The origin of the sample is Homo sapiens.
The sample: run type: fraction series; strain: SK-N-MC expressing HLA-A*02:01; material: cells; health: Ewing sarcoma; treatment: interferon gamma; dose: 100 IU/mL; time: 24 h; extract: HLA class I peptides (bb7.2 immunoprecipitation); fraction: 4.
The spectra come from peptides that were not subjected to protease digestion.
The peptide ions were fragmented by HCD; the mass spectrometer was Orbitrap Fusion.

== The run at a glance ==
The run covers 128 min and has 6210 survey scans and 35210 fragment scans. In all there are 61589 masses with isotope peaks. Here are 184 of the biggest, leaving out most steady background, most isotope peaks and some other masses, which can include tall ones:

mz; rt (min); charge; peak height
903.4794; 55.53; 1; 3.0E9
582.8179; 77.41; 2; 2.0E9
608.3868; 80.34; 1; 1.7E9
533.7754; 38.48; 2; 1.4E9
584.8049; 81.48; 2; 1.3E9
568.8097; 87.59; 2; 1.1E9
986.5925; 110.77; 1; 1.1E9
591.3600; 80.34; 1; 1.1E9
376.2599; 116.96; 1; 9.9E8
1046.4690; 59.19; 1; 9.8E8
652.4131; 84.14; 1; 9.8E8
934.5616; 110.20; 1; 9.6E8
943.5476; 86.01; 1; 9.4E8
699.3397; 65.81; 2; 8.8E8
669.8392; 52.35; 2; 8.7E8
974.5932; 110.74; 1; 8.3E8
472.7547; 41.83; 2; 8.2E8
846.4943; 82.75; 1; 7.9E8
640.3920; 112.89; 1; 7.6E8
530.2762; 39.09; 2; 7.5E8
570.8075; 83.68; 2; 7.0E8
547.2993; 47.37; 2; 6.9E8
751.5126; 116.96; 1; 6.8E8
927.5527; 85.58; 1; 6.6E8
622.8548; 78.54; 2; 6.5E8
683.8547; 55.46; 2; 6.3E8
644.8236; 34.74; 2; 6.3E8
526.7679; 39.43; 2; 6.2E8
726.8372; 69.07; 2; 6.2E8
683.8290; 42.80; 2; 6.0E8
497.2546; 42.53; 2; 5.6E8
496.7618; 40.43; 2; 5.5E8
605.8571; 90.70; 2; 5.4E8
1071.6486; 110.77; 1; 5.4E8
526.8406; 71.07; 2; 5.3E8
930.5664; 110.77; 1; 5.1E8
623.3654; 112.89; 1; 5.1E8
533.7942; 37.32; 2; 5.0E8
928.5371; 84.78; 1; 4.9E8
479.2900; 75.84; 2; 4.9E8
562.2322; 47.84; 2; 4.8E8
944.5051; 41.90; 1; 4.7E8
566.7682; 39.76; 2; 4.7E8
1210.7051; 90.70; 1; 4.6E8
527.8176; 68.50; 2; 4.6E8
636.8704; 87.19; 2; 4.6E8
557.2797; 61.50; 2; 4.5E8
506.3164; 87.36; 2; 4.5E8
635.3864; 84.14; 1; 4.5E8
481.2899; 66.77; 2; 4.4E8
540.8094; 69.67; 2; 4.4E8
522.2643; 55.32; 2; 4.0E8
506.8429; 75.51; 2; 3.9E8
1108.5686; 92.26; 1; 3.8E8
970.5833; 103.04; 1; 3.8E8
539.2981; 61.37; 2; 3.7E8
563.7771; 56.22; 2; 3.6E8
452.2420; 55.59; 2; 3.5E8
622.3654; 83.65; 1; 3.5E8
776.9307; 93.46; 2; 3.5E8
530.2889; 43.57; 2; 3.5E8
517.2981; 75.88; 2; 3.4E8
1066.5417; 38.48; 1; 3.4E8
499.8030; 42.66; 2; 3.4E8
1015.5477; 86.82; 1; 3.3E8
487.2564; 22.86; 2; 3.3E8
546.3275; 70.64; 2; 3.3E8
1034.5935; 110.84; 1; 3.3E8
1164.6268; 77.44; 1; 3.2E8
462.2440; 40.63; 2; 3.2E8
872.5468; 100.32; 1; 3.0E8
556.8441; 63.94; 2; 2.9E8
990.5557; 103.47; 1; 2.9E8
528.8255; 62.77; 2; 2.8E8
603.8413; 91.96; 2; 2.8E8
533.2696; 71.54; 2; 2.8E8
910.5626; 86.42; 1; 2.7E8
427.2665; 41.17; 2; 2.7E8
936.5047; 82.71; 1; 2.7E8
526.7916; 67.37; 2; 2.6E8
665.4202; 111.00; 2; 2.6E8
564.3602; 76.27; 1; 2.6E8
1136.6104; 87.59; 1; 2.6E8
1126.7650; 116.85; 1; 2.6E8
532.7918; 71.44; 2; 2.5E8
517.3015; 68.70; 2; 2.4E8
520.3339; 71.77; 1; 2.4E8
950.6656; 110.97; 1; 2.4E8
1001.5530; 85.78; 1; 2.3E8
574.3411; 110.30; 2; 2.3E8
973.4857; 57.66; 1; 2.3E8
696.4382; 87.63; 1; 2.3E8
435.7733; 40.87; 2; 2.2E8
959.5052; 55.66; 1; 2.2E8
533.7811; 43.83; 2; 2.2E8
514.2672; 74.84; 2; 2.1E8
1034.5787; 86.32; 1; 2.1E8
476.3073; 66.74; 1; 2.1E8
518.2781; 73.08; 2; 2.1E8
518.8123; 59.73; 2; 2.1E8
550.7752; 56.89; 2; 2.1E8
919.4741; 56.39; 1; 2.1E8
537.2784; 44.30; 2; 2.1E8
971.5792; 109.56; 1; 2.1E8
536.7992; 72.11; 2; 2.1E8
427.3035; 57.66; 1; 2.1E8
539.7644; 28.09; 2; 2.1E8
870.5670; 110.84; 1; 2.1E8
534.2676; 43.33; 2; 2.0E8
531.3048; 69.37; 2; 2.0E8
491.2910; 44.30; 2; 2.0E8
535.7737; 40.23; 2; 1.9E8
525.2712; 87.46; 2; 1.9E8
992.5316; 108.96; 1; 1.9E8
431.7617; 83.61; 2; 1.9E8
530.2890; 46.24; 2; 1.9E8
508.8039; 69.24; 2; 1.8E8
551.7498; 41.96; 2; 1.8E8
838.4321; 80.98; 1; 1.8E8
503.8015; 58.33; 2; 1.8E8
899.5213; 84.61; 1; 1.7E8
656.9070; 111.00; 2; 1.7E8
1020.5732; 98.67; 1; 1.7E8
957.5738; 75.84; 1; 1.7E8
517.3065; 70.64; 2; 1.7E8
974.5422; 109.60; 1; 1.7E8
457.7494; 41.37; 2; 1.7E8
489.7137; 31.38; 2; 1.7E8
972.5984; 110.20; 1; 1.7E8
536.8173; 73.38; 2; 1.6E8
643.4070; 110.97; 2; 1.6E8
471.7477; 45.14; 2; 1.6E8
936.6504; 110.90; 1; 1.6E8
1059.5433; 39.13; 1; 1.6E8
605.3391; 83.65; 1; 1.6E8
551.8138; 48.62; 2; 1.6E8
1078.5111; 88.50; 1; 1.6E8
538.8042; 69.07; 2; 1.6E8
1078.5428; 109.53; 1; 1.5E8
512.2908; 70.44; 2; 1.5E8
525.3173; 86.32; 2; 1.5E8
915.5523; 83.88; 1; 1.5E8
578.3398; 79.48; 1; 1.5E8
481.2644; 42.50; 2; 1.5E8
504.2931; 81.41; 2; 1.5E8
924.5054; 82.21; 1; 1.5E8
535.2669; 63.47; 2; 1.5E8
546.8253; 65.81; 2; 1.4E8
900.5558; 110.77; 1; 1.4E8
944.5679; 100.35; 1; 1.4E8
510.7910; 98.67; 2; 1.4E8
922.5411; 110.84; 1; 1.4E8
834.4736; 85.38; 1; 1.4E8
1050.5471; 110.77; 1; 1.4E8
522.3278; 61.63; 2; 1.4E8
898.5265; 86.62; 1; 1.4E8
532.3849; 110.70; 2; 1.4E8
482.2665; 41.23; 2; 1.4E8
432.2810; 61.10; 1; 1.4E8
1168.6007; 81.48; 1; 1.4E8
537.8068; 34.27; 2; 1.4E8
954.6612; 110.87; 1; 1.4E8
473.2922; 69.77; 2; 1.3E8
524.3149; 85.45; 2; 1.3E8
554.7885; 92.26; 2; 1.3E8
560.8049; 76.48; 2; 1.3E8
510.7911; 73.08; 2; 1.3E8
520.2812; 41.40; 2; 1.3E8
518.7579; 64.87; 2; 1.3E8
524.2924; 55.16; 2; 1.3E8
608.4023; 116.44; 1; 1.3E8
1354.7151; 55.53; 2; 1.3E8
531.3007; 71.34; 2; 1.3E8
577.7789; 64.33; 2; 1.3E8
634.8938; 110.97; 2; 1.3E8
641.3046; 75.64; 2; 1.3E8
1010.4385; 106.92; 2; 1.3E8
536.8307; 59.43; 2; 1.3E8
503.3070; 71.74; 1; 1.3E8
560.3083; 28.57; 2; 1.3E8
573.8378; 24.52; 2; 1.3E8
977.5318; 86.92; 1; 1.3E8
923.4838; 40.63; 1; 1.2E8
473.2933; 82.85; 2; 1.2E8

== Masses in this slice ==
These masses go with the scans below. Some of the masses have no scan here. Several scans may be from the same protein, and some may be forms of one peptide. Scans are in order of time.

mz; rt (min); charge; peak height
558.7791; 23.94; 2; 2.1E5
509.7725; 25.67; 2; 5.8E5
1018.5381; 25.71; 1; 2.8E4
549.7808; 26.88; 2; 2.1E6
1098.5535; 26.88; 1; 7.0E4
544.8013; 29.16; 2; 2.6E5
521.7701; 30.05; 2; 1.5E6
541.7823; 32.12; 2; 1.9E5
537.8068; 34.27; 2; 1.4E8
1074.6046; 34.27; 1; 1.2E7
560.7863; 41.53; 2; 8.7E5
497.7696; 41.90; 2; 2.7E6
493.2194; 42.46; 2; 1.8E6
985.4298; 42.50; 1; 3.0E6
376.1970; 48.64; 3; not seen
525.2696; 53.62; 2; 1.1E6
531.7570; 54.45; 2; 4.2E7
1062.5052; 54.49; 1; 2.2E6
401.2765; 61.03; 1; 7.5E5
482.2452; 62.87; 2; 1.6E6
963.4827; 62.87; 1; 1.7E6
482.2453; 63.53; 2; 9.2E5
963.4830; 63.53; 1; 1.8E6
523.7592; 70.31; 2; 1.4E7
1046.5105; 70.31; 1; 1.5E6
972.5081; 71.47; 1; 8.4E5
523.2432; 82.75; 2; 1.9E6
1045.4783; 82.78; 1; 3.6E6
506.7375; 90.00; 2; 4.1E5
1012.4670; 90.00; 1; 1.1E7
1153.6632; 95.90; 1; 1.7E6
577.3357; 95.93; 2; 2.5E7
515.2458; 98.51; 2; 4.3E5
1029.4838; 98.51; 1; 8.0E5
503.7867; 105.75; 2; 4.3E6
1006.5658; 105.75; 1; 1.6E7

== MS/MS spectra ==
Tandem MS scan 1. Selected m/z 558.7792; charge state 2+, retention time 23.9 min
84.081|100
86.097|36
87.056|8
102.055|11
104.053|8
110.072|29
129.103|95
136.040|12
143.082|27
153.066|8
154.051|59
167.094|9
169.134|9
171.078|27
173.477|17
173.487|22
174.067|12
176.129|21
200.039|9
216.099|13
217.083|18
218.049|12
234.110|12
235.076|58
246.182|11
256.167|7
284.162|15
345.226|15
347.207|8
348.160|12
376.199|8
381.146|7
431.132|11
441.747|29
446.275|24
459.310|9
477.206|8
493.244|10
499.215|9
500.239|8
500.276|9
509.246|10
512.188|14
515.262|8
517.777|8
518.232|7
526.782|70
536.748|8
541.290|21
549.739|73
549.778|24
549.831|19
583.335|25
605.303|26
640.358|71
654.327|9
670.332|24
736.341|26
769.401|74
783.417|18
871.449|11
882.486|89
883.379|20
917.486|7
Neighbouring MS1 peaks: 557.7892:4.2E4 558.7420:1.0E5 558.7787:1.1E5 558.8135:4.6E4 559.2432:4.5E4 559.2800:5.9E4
Peptide: SM(+15.99)LEGHTARV - secure, 99%
Peaks accounted for:
mz,ion
86.097,Imm-L/I
102.055,Imm-E
104.053,Imm-M
110.072,Imm-H
171.078,b2-CH4SO
235.076,b2
284.162,b3-CH4SO
345.226,y3
348.160,b3
376.199,y7-H2O++
441.747,y8++
446.275,y4
477.206,b4
500.239,b9++
515.262,y9++
526.782,p-CH4SO++
549.778,p-H2O++
583.335,y5
640.358,y6
769.401,y7
882.486,y8

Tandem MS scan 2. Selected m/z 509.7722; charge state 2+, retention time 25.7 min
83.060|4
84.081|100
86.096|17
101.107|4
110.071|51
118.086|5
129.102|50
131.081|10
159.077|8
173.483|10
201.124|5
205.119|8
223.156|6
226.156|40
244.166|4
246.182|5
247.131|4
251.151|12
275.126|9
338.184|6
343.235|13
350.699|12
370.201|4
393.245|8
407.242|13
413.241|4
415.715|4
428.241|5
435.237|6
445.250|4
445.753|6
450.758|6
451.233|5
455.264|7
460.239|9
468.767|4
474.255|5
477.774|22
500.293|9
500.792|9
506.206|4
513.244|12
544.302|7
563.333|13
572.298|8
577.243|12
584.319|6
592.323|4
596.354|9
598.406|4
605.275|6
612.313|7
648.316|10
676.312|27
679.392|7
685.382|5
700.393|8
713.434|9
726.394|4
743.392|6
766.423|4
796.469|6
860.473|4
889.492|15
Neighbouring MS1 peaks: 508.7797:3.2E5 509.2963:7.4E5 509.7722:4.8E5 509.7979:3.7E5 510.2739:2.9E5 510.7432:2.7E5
Peptide: ASM(+15.99)DRVPKV - secure, 99%
Peaks accounted for:
mz,ion
84.081,Imm-K-NH3
101.107,Imm-K
118.086,y1
131.081,a2
159.077,b2
246.182,y2
343.235,y3
451.233,b8++
474.255,y8++
477.774,p-CH4SO++
513.244,b5-CH4SO
577.243,b5
598.406,y5
612.313,b6-CH4SO
648.316,a6
676.312,b6
713.434,y6
796.469,y7-CH4SO
860.473,y7

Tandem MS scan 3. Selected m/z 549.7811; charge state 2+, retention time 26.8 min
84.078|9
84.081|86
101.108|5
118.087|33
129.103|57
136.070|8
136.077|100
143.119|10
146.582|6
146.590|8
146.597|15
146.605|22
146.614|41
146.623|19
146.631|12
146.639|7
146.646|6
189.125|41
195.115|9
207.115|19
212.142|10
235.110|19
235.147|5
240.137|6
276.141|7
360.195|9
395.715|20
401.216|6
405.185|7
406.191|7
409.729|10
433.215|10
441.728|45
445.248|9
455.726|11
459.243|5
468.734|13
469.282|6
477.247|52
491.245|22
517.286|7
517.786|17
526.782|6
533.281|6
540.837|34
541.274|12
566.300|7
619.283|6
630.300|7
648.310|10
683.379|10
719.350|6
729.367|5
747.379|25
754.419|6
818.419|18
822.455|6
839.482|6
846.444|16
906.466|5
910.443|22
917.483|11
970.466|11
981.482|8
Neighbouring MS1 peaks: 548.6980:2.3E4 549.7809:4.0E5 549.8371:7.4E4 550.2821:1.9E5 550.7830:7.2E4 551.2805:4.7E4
Peptide: KM(+15.99)EKDVYAV - secure, 99%
Peaks accounted for:
mz,ion
84.081,Imm-K-NH3
101.108,a1
118.087,y1
136.077,Imm-Y
189.125,y2
212.142,b2-CH4SO
276.141,b2
405.185,b3
455.726,b7++
469.282,b4-CH4SO
491.245,b8++
517.786,p-CH4SO++
533.281,b4
541.274,p-NH3++
630.300,b5-H2O
648.310,b5
683.379,b6-CH4SO
729.367,b6-H2O
747.379,b6
846.444,b7-CH4SO
906.466,y8-CH4SO
910.443,b7
917.483,b8-CH4SO
970.466,y8
981.482,b8

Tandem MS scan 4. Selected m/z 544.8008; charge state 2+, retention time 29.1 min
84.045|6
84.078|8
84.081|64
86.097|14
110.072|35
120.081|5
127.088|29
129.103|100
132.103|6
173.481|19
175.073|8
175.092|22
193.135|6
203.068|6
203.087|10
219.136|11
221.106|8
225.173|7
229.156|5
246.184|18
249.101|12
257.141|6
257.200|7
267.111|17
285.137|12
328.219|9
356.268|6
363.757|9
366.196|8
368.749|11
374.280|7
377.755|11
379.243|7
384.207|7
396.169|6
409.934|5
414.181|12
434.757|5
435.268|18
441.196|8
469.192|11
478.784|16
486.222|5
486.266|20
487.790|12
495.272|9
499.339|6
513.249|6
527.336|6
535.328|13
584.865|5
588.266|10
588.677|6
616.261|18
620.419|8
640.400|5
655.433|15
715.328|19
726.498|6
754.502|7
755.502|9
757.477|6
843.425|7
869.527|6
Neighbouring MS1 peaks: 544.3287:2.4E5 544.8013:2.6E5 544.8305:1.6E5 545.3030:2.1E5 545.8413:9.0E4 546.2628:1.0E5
Peptide: AMEHFVKKV - secure, 99%
Peaks accounted for:
mz,ion
84.045,Imm-E-H2O
84.081,Imm-K-NH3
110.072,Imm-H
120.081,Imm-F
175.092,a2
203.087,b2
229.156,y2-NH3
246.184,y2
356.268,y3-H2O
374.280,y3
379.243,y6++
384.207,int. HFV
396.169,int. EHF-H2O
414.181,int. EHF
434.757,y7-H2O++
441.196,a4
469.192,b4
486.266,b8++
513.249,int. EHFV
588.266,a5
616.261,b5
620.419,y5
715.328,b6
757.477,y6
843.425,b7
Probable second peptide in the scan: RLKEKVDSL/2 at m/z 544.33, with y1 132.103, y2 219.136, b4 527.336, b5 655.433, b6 754.502, b7 869.527

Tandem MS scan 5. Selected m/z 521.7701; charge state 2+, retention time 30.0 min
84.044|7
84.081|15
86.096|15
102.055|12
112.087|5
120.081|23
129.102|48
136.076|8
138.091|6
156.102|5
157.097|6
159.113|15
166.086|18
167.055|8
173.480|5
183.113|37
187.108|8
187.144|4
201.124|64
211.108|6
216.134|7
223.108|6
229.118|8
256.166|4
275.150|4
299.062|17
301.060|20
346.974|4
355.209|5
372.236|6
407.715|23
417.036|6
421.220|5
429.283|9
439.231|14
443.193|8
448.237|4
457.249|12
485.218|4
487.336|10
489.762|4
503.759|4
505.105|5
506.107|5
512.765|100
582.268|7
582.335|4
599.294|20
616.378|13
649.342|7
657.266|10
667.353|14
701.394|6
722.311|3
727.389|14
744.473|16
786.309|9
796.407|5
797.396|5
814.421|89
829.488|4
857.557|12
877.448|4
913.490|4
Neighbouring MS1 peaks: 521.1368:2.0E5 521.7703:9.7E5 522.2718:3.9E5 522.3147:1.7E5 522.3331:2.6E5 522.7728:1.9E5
Peptide: EVSKRYGGF - secure, 99%
Peaks accounted for:
mz,ion
84.044,Imm-E-H2O
84.081,Imm-K-NH3
102.055,a1
112.087,Imm-R-NH3
120.081,Imm-F
136.076,Imm-Y
166.086,y1
201.124,a2
211.108,b2-H2O
216.134,int. SK
223.108,y2
229.118,b2
372.236,int. SKR
407.715,y7++
439.231,b8++
443.193,y4
457.249,y8++
512.765,p-H2O++
582.268,y5-NH3
582.335,b5-H2O
599.294,y5
727.389,y6
796.407,y7-H2O
797.396,y7-NH3
814.421,y7
877.448,b8
913.490,y8
Probable second peptide in the scan: SVIKELRKA/2 at m/z 522.33, with b2 187.108, y4 487.336, y5 616.378, y6 744.473, y7 857.557

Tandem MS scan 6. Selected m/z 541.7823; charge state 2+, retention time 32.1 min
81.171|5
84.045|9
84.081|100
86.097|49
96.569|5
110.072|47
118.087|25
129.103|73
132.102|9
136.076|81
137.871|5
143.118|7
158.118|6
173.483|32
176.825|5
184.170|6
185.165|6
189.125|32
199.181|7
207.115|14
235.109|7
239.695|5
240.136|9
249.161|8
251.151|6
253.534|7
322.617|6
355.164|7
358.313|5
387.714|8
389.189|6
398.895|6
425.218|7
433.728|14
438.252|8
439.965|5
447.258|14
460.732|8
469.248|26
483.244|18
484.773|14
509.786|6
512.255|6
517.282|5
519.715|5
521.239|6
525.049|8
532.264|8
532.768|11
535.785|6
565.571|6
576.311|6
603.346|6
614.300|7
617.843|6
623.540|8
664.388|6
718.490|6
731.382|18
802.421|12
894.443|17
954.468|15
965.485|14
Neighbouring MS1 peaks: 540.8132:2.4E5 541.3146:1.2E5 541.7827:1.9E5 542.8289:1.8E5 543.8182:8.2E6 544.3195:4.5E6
Compared with scan 3, the neutral mass is about 16.00 Da lighter. Recurring here: that scan's y1 and y2. Moved by the same mass: that scan's b3 to 389.189, b4 to 517.282, b6 to 731.382, b7 to 894.443, b8 to 965.485.
Peptide: KMEKDVYAV - secure, 99%
Peaks accounted for:
mz,ion
84.045,Imm-E-H2O
84.081,Imm-K-NH3
118.087,y1
136.076,Imm-Y
189.125,y2
389.189,b3
483.244,b8++
517.282,b4
614.300,b5-H2O
731.382,b6
894.443,b7
954.468,y8
965.485,b8

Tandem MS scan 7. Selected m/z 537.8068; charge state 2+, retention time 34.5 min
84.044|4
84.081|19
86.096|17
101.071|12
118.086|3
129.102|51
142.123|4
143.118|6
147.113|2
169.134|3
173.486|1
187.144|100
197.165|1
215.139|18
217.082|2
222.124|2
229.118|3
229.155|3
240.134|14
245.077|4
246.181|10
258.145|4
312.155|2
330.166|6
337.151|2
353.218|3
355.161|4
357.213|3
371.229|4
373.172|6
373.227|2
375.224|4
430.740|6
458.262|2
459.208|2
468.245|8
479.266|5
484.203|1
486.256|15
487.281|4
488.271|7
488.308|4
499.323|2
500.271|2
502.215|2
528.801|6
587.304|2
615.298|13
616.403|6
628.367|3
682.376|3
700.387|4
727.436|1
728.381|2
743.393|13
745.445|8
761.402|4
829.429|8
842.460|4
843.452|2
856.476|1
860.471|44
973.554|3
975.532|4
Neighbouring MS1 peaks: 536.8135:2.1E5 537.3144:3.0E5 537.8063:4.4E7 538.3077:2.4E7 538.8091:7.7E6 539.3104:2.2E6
Peptide: TLDEKIEKV - secure, 99%
Peaks accounted for:
mz,ion
84.044,Imm-E-H2O
84.081,Imm-K-NH3
86.096,Imm-L/I
118.086,y1
187.144,a2
215.139,b2
217.082,int. DE-CO
229.118,int. LD
229.155,y2-NH3
240.134,int. EK-H2O
245.077,int. DE
246.181,y2
258.145,int. EK
312.155,b3-H2O
330.166,b3
353.218,int. EKI-H2O
355.161,int. DEK-H2O
357.213,y3-H2O
371.229,int. EKI
373.172,int. DEK
373.227,y6++
375.224,y3
430.740,y7++
459.208,b4
479.266,b8++
486.256,int. LDEK
487.281,y8++
488.308,y4
499.323,int. KIEK
500.271,int. EKIE
528.801,p-H2O++
587.304,b5
616.403,y5
682.376,b6-H2O
700.387,b6
727.436,y6-H2O
745.445,y6
829.429,b7
842.460,y7-H2O
843.452,y7-NH3
860.471,y7
973.554,y8

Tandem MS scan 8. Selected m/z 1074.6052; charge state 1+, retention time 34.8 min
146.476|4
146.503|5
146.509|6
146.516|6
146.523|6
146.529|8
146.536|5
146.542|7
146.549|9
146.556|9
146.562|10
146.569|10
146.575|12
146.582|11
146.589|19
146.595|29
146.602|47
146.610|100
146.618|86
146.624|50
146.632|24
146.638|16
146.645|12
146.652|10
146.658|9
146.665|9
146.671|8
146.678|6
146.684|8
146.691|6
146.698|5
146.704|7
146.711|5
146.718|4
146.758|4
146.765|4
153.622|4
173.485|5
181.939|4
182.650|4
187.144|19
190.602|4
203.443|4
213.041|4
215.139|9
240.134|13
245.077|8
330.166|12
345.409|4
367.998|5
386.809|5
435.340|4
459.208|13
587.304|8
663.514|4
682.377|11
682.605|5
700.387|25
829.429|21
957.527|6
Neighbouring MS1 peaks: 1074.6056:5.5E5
The same neutral mass as scan 7, in a different charge state and at about the same time. Shared peaks include that scan's b2, b3, b4, b5, b6 and b7.
Peptide: TLDEKIEKV - secure, 99%
Peaks accounted for:
mz,ion
187.144,a2
215.139,b2
330.166,b3
459.208,b4
587.304,b5
682.377,b6-H2O
700.387,b6
829.429,b7
957.527,b8

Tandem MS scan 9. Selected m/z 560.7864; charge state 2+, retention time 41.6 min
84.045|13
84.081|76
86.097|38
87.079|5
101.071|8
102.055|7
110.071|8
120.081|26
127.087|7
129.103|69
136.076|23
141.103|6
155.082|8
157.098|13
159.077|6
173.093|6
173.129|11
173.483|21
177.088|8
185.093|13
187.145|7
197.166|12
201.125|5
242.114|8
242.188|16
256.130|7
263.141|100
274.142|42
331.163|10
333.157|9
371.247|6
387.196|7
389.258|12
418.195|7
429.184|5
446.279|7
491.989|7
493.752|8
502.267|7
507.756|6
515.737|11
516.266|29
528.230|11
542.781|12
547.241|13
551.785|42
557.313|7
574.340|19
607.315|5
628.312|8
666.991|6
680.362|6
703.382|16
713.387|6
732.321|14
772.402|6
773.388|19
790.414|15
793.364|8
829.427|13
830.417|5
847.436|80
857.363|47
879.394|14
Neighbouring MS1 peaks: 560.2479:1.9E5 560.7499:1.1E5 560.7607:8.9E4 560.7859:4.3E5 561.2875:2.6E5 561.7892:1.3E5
Peptide: KLFGQESGPSA - secure, 99%
Peaks accounted for:
mz,ion
84.045,Imm-E-H2O
84.081,Imm-K-NH3
86.097,Imm-L/I
101.071,Imm-Q
102.055,Imm-E
120.081,Imm-F
127.087,int. GP-CO
155.082,int. GP
157.098,int. PS-CO
159.077,y2-H2O
177.088,y2
185.093,int. PS
242.114,int. SGP
242.188,b2
256.130,y3-H2O
274.142,y3
331.163,y4
333.157,int. FGQ
371.247,b3-H2O
387.196,b7-NH3++
389.258,b3
418.195,y5
446.279,b4
507.756,b10-NH3++
516.266,b10++
547.241,y6
551.785,p-H2O++
557.313,b5-NH3
574.340,b5
703.382,b6
732.321,y8
772.402,b7-H2O
773.388,b7-NH3
790.414,b7
829.427,b8-H2O
830.417,b8-NH3
847.436,b8
879.394,y9

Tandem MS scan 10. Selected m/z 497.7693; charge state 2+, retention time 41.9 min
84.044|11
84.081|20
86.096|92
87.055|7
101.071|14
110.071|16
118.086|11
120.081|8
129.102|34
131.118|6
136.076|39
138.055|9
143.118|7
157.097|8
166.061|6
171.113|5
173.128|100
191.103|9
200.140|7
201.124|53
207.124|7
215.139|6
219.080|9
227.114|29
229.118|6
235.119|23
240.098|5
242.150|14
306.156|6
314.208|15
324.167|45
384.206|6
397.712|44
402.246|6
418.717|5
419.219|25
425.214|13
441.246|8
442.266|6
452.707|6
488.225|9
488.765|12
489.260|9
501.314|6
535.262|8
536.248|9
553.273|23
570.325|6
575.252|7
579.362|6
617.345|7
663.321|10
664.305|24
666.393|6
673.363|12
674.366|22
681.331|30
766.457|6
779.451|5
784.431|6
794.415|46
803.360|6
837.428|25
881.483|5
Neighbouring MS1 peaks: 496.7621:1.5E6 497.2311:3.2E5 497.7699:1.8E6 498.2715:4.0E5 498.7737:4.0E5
Peptide: SLLQQTPHA - secure, 99%
Peaks accounted for:
mz,ion
84.044,Imm-Q-NH3
86.096,Imm-L/I
101.071,Imm-Q
110.071,Imm-H
173.128,a2
201.124,b2
207.124,int. PH-CO
227.114,y2
235.119,int. PH
242.150,int. LQ
306.156,y3-H2O
314.208,b3
324.167,y3
397.712,y7++
425.214,y4
442.266,b4
488.765,p-H2O++
489.260,p-NH3++
535.262,y5-H2O
536.248,y5-NH3
553.273,y5
570.325,b5
663.321,y6-H2O
664.305,y6-NH3
681.331,y6
794.415,y7

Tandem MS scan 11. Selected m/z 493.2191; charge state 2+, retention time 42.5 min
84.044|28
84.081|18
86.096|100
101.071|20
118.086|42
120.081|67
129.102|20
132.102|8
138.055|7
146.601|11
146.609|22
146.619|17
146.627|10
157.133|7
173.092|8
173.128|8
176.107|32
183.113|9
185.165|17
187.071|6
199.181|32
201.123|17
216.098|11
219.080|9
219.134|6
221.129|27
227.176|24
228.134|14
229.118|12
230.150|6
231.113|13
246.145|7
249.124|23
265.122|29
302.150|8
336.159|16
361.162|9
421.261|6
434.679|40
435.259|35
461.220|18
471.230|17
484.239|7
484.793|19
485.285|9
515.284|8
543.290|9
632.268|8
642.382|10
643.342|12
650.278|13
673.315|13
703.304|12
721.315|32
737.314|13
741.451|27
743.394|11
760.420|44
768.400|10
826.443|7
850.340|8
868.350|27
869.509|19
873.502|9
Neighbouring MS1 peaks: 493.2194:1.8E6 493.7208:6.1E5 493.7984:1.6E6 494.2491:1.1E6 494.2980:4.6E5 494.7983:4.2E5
Peptide: FTADSQAM(+15.99)V - secure, 99%
Peaks accounted for:
mz,ion
84.044,Imm-Q-NH3
101.071,Imm-Q
118.086,y1
120.081,Imm-F
201.123,y2-CH4SO
221.129,a2
231.113,b2-H2O
249.124,b2
265.122,y2
302.150,b3-H2O
336.159,y3
461.220,p-CH4SO++
632.268,b6-H2O
650.278,b6
673.315,y7-CH4SO
703.304,b7-H2O
721.315,b7
737.314,y7
850.340,b8-H2O
868.350,b8

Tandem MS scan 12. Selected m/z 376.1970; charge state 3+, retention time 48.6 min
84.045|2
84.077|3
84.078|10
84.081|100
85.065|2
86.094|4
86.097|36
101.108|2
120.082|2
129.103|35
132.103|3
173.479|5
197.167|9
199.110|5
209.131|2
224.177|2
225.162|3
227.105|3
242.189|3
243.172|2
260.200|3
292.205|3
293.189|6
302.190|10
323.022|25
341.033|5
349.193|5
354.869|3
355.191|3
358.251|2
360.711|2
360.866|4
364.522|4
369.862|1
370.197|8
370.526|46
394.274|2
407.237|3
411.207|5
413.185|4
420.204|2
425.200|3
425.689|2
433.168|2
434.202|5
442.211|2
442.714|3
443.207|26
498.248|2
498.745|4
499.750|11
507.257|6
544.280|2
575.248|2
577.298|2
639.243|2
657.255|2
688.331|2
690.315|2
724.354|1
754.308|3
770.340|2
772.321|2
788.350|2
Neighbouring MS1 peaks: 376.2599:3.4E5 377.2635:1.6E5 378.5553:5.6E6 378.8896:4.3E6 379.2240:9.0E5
Peptide: no confident match

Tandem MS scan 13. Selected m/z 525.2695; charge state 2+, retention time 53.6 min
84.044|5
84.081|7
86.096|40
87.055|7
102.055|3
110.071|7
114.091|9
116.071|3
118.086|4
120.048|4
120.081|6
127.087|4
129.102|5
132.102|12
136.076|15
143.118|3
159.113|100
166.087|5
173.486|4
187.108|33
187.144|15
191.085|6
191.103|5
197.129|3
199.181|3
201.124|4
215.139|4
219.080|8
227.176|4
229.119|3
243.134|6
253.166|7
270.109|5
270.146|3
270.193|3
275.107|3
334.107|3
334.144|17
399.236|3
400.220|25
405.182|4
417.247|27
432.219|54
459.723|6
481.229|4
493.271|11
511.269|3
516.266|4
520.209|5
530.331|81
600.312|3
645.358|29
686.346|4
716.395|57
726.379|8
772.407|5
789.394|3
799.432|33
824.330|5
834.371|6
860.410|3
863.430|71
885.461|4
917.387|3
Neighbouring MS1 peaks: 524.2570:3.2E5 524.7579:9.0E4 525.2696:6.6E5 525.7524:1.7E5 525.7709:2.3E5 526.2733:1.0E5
Peptide: SVM(+15.99)ADIREL - secure, 99%
Peaks accounted for:
mz,ion
84.044,Imm-E-H2O
86.096,Imm-L/I
102.055,Imm-E
114.091,y1-H2O
132.102,y1
159.113,a2
187.108,b2
191.085,int. M(+15.99)A-CO
201.124,int. DI-CO
219.080,int. M(+15.99)A
229.119,int. DI
243.134,y2-H2O
270.146,b3-CH4SO
270.193,int. IR
334.107,int. M(+15.99)AD
334.144,b3
399.236,y3-H2O
400.220,y3-NH3
405.182,b4
417.247,y3
432.219,y7++
459.723,b8++
493.271,p-CH4SO++
516.266,p-H2O++
520.209,b5
530.331,y4
645.358,y5
716.395,y6
789.394,b7
799.432,y7-CH4SO
863.430,y7

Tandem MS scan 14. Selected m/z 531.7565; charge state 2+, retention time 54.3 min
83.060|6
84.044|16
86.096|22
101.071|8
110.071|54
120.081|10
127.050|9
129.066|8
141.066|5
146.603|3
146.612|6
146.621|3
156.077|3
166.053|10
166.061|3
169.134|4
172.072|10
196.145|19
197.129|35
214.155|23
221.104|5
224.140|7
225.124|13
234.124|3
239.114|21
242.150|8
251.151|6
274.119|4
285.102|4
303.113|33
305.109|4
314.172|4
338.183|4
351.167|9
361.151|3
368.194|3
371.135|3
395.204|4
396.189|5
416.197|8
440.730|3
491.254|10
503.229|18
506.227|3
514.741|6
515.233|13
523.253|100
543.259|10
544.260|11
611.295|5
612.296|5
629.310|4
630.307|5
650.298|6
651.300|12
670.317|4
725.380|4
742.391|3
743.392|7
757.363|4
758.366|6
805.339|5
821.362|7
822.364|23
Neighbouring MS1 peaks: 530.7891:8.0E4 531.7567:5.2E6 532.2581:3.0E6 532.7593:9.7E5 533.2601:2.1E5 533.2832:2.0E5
Peptide: QLGNFSIHM(+15.99) - secure, 99%
Peaks accounted for:
mz,ion
84.044,Imm-Q-NH3
86.096,Imm-L/I
101.071,a1
110.071,Imm-H
120.081,Imm-F
166.053,y1
214.155,a2
224.140,b2-H2O
225.124,b2-NH3
239.114,y2-CH4SO
242.150,b2
285.102,y2-H2O
303.113,y2
338.183,int. SIH
395.204,b4-H2O
396.189,b4-NH3
416.197,y3
503.229,y4
543.259,b5-NH3
629.310,b6-H2O
650.298,y5
742.391,b7-H2O
757.363,y7-CH4SO
821.362,y7

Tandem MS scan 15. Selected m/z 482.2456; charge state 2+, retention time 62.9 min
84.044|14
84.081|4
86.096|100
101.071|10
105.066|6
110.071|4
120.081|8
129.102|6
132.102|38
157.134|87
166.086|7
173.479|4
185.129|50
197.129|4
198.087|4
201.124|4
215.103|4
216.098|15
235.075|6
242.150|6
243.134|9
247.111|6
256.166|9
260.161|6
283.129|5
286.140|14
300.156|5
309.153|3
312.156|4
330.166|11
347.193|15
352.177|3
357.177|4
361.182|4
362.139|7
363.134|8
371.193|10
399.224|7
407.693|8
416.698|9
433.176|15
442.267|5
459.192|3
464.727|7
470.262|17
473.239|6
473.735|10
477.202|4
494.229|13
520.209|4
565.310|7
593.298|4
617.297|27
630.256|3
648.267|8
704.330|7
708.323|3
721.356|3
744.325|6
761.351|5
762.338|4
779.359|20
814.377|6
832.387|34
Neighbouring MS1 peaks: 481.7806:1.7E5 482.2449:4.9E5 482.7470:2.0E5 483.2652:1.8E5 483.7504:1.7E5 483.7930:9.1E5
Peptide: ALADVM(+15.99)SQL - secure, 99%
Peaks accounted for:
mz,ion
84.044,Imm-Q-NH3
86.096,Imm-L/I
101.071,Imm-Q
132.102,y1
157.134,a2
185.129,b2
198.087,int. SQ-H2O
215.103,int. DV
216.098,int. SQ
235.075,int. M(+15.99)S
242.150,y2-H2O
243.134,y2-NH3
247.111,int. VM(+15.99)
256.166,b3
260.161,y2
286.140,int. ADV
300.156,int. LAD
330.166,y3-NH3
347.193,y3
362.139,int. DVM(+15.99)
363.134,int. M(+15.99)SQ
371.193,b4
399.224,int. LADV
433.176,int. ADVM(+15.99)
442.267,a5
470.262,b5
473.239,p-H2O++
473.735,p-NH3++
477.202,y4-NH3
494.229,y4
593.298,y5
617.297,b6
704.330,b7
708.323,y6
761.351,y7-H2O
762.338,y7-NH3
779.359,y7
814.377,b8-H2O
832.387,b8

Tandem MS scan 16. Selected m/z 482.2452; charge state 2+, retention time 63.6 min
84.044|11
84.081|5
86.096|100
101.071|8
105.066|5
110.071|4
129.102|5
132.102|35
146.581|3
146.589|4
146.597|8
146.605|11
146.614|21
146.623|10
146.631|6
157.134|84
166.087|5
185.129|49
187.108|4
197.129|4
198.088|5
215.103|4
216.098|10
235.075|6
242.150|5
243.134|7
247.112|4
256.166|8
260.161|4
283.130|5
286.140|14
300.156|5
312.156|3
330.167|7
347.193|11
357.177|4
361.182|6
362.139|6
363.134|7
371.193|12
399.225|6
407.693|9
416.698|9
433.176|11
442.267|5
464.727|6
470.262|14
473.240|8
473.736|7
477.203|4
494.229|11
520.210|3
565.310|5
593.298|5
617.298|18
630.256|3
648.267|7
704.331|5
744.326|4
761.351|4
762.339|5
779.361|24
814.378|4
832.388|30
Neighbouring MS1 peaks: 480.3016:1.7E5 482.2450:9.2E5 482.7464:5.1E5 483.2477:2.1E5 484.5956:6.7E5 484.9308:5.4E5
Same precursor as scan 15. Recurring here: that scan's b7, b8, y1, y2, y3, y4, y5 and y7.
Peptide: ALADVM(+15.99)SQL - secure, 99%
Peaks accounted for:
mz,ion
84.044,Imm-Q-NH3
86.096,Imm-L/I
101.071,Imm-Q
132.102,y1
157.134,a2
185.129,b2
187.108,int. DV-CO
198.088,int. SQ-H2O
215.103,int. DV
216.098,int. SQ
235.075,int. M(+15.99)S
242.150,y2-H2O
243.134,y2-NH3
247.112,int. VM(+15.99)
256.166,b3
260.161,y2
286.140,int. ADV
300.156,int. LAD
330.167,y3-NH3
347.193,y3
362.139,int. DVM(+15.99)
363.134,int. M(+15.99)SQ
371.193,b4
399.225,int. LADV
433.176,int. ADVM(+15.99)
442.267,a5
470.262,b5
473.240,p-H2O++
473.736,p-NH3++
477.203,y4-NH3
494.229,y4
593.298,y5
617.298,b6
704.331,b7
761.351,y7-H2O
762.339,y7-NH3
779.361,y7
814.378,b8-H2O
832.388,b8

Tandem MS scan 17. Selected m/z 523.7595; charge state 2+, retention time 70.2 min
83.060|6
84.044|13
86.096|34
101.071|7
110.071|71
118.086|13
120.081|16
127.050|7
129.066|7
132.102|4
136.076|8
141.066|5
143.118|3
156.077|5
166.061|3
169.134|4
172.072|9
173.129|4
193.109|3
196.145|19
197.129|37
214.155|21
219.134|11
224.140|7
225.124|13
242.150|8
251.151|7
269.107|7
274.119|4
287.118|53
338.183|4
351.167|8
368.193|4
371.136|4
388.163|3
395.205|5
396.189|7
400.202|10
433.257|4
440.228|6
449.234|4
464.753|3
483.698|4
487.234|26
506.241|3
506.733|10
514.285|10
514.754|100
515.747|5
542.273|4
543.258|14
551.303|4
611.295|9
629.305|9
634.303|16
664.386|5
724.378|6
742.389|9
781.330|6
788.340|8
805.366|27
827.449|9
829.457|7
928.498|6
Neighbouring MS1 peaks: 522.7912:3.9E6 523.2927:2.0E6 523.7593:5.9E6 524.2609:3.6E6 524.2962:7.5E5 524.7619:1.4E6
Compared with scan 14, this peptide measures about 15.99 Da lighter. The peaks in common include that scan's b2. Shifted by that mass: that scan's y2 to 287.118, y3 to 400.202, y4 to 487.234, y5 to 634.303, y7 to 805.366.
Peptide: QLGNFSIHM - secure, 99%
Peaks accounted for:
mz,ion
84.044,Imm-Q-NH3
86.096,Imm-L/I
101.071,a1
110.071,Imm-H
120.081,Imm-F
172.072,int. GN
214.155,a2
224.140,b2-H2O
225.124,b2-NH3
242.150,b2
251.151,int. IH
269.107,y2-H2O
287.118,y2
338.183,int. SIH
395.205,b4-H2O
396.189,b4-NH3
400.202,y3
440.228,b8-H2O++
449.234,b8++
487.234,y4
514.754,p-H2O++
542.273,b5-H2O
543.258,b5-NH3
629.305,b6-H2O
634.303,y5
742.389,b7-H2O
788.340,y7-NH3
805.366,y7

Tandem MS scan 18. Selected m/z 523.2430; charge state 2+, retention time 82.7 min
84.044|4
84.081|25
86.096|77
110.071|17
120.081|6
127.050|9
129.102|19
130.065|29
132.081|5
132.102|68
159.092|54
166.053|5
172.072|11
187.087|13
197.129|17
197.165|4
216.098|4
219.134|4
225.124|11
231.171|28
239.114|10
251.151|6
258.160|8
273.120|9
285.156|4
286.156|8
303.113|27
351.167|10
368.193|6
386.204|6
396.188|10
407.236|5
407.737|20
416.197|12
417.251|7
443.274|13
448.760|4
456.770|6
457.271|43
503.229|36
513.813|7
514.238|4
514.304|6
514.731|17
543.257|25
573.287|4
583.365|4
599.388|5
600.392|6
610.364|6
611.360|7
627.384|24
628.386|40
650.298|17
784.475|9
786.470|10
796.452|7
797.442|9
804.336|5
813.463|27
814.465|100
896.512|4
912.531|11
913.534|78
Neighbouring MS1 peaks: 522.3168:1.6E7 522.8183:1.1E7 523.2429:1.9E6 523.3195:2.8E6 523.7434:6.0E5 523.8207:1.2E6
Compared with scan 14, this peptide measures about 17.03 Da lighter. The peaks in common include that scan's y1, y2, y3, y4 and y5. Moved by the same mass: scan 14's b2 to 225.124.
Peptide: (-17.03)-QLGNFSIHM(+15.99) - secure, 99%
Peaks accounted for:
mz,ion
84.044,a1
86.096,Imm-L/I
110.071,Imm-H
120.081,Imm-F
166.053,y1
197.129,a2
225.124,b2
239.114,y2-CH4SO
285.156,int. LGN
303.113,y2
368.193,a4
396.188,b4
416.197,y3
503.229,y4
514.238,p-H2O++
514.731,p-NH3++
543.257,b5
650.298,y5
804.336,y7-NH3
Probable second peptide in the scan: KLTNGIWVL/2 at m/z 522.32, with y1 132.102, y2 231.171, y3 417.251, b6 627.384, b7 813.463, b8 912.531

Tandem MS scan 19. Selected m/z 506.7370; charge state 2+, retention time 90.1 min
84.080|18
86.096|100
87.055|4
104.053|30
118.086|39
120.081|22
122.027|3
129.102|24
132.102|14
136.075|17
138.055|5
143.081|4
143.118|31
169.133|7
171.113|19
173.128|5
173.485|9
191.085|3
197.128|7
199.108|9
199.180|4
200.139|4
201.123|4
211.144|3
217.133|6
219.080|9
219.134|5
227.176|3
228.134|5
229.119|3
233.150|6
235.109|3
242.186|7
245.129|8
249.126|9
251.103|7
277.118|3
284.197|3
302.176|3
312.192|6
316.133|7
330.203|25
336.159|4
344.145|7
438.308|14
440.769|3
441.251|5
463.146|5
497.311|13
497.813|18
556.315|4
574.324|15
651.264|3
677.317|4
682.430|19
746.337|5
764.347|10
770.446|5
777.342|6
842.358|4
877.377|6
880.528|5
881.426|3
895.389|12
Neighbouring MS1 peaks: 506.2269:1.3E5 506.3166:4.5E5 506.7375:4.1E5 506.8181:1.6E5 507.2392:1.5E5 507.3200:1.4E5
Peptide: GLIDDYSMV - secure, 99%
Peaks accounted for:
mz,ion
86.096,Imm-L/I
104.053,Imm-M
118.086,y1
136.075,Imm-Y
143.118,a2
171.113,b2
191.085,int. SM-CO
199.180,int. LI-CO
201.123,int. ID-CO
219.080,int. SM
227.176,int. LI
229.119,int. ID
249.126,y2
251.103,int. YS
284.197,b3
336.159,y3
344.145,int. IDD
677.317,b6
746.337,b7-H2O
764.347,b7
842.358,y7
877.377,b8-H2O
895.389,b8

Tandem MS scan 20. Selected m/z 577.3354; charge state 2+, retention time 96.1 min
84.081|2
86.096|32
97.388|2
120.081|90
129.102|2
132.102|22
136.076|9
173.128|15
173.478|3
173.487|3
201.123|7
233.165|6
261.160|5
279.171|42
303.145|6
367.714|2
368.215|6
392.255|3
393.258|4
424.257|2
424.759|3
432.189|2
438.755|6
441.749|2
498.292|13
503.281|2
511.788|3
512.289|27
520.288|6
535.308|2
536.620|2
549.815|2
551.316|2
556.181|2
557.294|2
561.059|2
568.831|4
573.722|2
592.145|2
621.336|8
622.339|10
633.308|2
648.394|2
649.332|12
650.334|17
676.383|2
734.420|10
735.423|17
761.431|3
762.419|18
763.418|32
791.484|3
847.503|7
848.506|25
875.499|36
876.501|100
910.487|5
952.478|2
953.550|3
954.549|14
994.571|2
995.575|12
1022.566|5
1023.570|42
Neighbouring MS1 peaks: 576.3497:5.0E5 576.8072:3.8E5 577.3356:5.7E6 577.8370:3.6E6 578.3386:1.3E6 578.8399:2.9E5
Peptide: SLYREILFL - secure, 99%
Peaks accounted for:
mz,ion
86.096,Imm-L/I
120.081,Imm-F
132.102,y1
136.076,Imm-Y
173.128,a2
201.123,b2
261.160,y2-H2O
279.171,y2
392.255,y3
511.788,b8++
520.288,b4
621.336,a5
649.332,b5
734.420,a6
762.419,b6
847.503,a7
875.499,b7
953.550,y7
994.571,a8
1022.566,b8

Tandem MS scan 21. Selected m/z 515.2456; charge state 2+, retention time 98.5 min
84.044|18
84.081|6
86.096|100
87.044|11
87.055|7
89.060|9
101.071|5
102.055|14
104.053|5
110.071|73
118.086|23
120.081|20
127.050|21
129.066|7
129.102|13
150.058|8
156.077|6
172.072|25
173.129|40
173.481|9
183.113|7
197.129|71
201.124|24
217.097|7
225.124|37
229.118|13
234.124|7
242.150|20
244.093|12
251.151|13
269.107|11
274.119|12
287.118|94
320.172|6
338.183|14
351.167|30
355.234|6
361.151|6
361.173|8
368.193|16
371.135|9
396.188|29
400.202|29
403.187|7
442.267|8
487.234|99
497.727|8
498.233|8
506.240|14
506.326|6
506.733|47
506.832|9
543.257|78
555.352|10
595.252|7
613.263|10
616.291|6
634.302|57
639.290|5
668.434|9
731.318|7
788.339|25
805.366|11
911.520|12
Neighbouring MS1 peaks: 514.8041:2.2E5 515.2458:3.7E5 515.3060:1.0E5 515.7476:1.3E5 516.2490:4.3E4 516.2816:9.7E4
Relative to scan 18, this peptide measures about 15.99 Da lighter. Shared peaks include scan 18's b2, b4 and b5. Shifted by that mass: scan 18's y1 to 150.058, y2 to 287.118, y3 to 400.202, y4 to 487.234, y5 to 634.302.
Peptide: (-17.03)-QLGNFSIHM - secure, 99%
Peaks accounted for:
mz,ion
84.044,a1
86.096,Imm-L/I
87.055,Imm-N
101.071,Imm-Q
104.053,Imm-M
110.071,Imm-H
120.081,Imm-F
150.058,y1
172.072,int. GN
197.129,a2
225.124,b2
251.151,int. IH
269.107,y2-H2O
287.118,y2
320.172,int. SIH-H2O
338.183,int. SIH
368.193,a4
396.188,b4
400.202,y3
403.187,y7++
487.234,y4
506.240,p-H2O++
506.733,p-NH3++
543.257,b5
613.263,b6-NH3
616.291,y5-H2O
634.302,y5
731.318,y6-NH3
788.339,y7-NH3
805.366,y7
Probable second peptide in the scan: TVIQLLNEV/2 at m/z 514.80, with y1 118.086, b2 201.124, y3 361.173, b4 442.267, b5 555.352, b6 668.434, b8 911.520

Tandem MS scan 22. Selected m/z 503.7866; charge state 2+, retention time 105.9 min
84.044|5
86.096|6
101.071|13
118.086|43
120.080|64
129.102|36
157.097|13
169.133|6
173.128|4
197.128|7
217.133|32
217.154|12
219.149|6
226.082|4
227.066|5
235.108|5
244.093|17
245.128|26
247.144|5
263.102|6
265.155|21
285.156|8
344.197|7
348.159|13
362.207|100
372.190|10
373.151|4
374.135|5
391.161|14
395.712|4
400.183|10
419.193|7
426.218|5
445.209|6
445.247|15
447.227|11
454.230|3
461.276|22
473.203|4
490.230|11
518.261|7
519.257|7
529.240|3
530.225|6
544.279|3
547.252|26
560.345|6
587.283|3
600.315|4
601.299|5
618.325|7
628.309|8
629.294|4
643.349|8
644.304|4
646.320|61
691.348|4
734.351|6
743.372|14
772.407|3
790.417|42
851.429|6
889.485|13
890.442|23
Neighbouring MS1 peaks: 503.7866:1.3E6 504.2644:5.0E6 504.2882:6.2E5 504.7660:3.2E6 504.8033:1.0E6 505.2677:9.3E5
Peptide: SLM(+15.99)VPVFVV - secure, 99%
Peaks accounted for:
mz,ion
86.096,Imm-L/I
118.086,y1
120.080,Imm-F
173.128,a2
217.154,y2
344.197,int. PVF
348.159,b3
447.227,b4
544.279,b5
560.345,y5
643.349,b6
772.407,b7-H2O
790.417,b7
889.485,b8
Probable second peptide in the scan: GVQDFVPFV/2 at m/z 504.26, with b2 157.097, y2 265.155, b3 285.156, y3 362.207, b4 400.183, y4 461.276, b5 547.252, b6 646.320, b7 743.372, y7 851.429, b8 890.442

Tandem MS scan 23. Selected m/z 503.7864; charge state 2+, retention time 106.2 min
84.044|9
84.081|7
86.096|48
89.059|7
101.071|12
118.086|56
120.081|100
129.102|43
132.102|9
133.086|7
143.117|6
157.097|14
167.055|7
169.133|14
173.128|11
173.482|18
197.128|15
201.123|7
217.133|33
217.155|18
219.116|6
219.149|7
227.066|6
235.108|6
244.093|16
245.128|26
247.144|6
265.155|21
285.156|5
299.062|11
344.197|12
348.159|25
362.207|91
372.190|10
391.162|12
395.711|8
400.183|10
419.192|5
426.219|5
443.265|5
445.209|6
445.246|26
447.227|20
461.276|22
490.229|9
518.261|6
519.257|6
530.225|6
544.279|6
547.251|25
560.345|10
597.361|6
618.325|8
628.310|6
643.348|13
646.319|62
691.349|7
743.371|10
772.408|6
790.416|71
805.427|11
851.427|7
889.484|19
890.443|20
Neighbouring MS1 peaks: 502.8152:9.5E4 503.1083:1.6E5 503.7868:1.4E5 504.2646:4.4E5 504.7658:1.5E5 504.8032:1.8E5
Same precursor as scan 22 and at about the same time. Shared peaks include scan 22's b4, b5, b6, b7, b8, y1, y2 and y5.
Peptide: SLM(+15.99)VPVFVV - secure, 99%
Peaks accounted for:
mz,ion
86.096,Imm-L/I
118.086,y1
120.081,Imm-F
173.128,a2
201.123,b2
217.155,y2
344.197,int. PVF
348.159,b3
443.265,int. VPVF
447.227,b4
544.279,b5
560.345,y5
643.348,b6
772.408,b7-H2O
790.416,b7
889.484,b8
Probable second peptide in the scan: GVQDFVPFV/2 at m/z 504.26, with b2 157.097, y2 265.155, b3 285.156, y3 362.207, b4 400.183, y4 461.276, b5 547.251, b6 646.319, b7 743.371, y7 851.427, b8 890.443

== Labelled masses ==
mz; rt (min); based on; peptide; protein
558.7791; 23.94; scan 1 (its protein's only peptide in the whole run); SM(+15.99)LEGHTARV; FZR1 (rests on one peptide)
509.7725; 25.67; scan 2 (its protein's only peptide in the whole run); ASM(+15.99)DRVPKV; EPC2 (rests on one peptide)
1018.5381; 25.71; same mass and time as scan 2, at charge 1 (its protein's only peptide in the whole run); ASM(+15.99)DRVPKV; EPC2 (rests on one peptide)
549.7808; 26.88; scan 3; KM(+15.99)EKDVYAV; DDX27
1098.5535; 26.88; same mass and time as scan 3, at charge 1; KM(+15.99)EKDVYAV; DDX27
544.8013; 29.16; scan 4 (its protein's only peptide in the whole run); AMEHFVKKV; AKAP8L (rests on one peptide)
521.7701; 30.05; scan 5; EVSKRYGGF; PENK
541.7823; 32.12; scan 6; KMEKDVYAV; DDX27
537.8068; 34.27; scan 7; TLDEKIEKV; DDX27
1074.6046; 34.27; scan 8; TLDEKIEKV; DDX27
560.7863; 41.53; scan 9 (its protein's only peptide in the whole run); KLFGQESGPSA; FUNDC2 (rests on one peptide)
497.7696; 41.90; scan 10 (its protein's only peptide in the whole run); SLLQQTPHA; ANKRD10 (rests on one peptide)
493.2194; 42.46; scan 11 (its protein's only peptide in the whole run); FTADSQAM(+15.99)V; ZKSCAN1 (rests on one peptide)
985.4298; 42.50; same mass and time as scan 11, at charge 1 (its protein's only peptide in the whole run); FTADSQAM(+15.99)V; ZKSCAN1 (rests on one peptide)
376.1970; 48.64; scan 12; unlabelled; -
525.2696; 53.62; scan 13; SVM(+15.99)ADIREL; GPN3
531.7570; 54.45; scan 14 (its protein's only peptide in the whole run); QLGNFSIHM(+15.99); TECR (rests on one peptide)
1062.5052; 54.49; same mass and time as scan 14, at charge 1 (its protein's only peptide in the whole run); QLGNFSIHM(+15.99); TECR (rests on one peptide)
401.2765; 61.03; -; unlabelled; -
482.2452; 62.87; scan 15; ALADVM(+15.99)SQL; DDX27
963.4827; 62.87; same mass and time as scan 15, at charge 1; ALADVM(+15.99)SQL; DDX27
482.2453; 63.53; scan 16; ALADVM(+15.99)SQL; DDX27
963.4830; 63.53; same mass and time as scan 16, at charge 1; ALADVM(+15.99)SQL; DDX27
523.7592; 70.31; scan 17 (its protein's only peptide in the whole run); QLGNFSIHM; TECR (rests on one peptide)
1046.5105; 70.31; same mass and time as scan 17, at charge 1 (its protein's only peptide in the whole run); QLGNFSIHM; TECR (rests on one peptide)
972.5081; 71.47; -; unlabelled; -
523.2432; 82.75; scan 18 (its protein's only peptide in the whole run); (-17.03)-QLGNFSIHM(+15.99); TECR (rests on one peptide)
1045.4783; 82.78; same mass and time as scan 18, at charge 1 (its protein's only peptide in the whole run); (-17.03)-QLGNFSIHM(+15.99); TECR (rests on one peptide)
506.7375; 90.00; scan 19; GLIDDYSMV; GPN3
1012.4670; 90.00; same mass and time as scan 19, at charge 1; GLIDDYSMV; GPN3
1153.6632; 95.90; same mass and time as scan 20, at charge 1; SLYREILFL; DENND4A (or a close relative)
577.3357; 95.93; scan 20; SLYREILFL; DENND4A (or a close relative)
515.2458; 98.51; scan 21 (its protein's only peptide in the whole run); (-17.03)-QLGNFSIHM; TECR (rests on one peptide)
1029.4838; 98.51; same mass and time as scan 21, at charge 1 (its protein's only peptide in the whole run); (-17.03)-QLGNFSIHM; TECR (rests on one peptide)
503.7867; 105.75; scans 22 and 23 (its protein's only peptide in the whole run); SLM(+15.99)VPVFVV; TMUB2 (rests on one peptide)
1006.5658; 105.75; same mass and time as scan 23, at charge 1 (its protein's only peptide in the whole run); SLM(+15.99)VPVFVV; TMUB2 (rests on one peptide)

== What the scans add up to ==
- Scans 3, 6, 7, 8, 15 and 16: 3 peptides of Probable ATP-dependent RNA helicase DDX27 (DDX27, Q96GQ7). These scans cover residues 69-77, 85-93 and 574-582 of its 765 residues.
- Scans 13 and 19: 2 peptides of GPN-loop GTPase 3 (GPN3, Q9UHW5). These scans cover residues 49-57 and 220-228 of its 284 residues.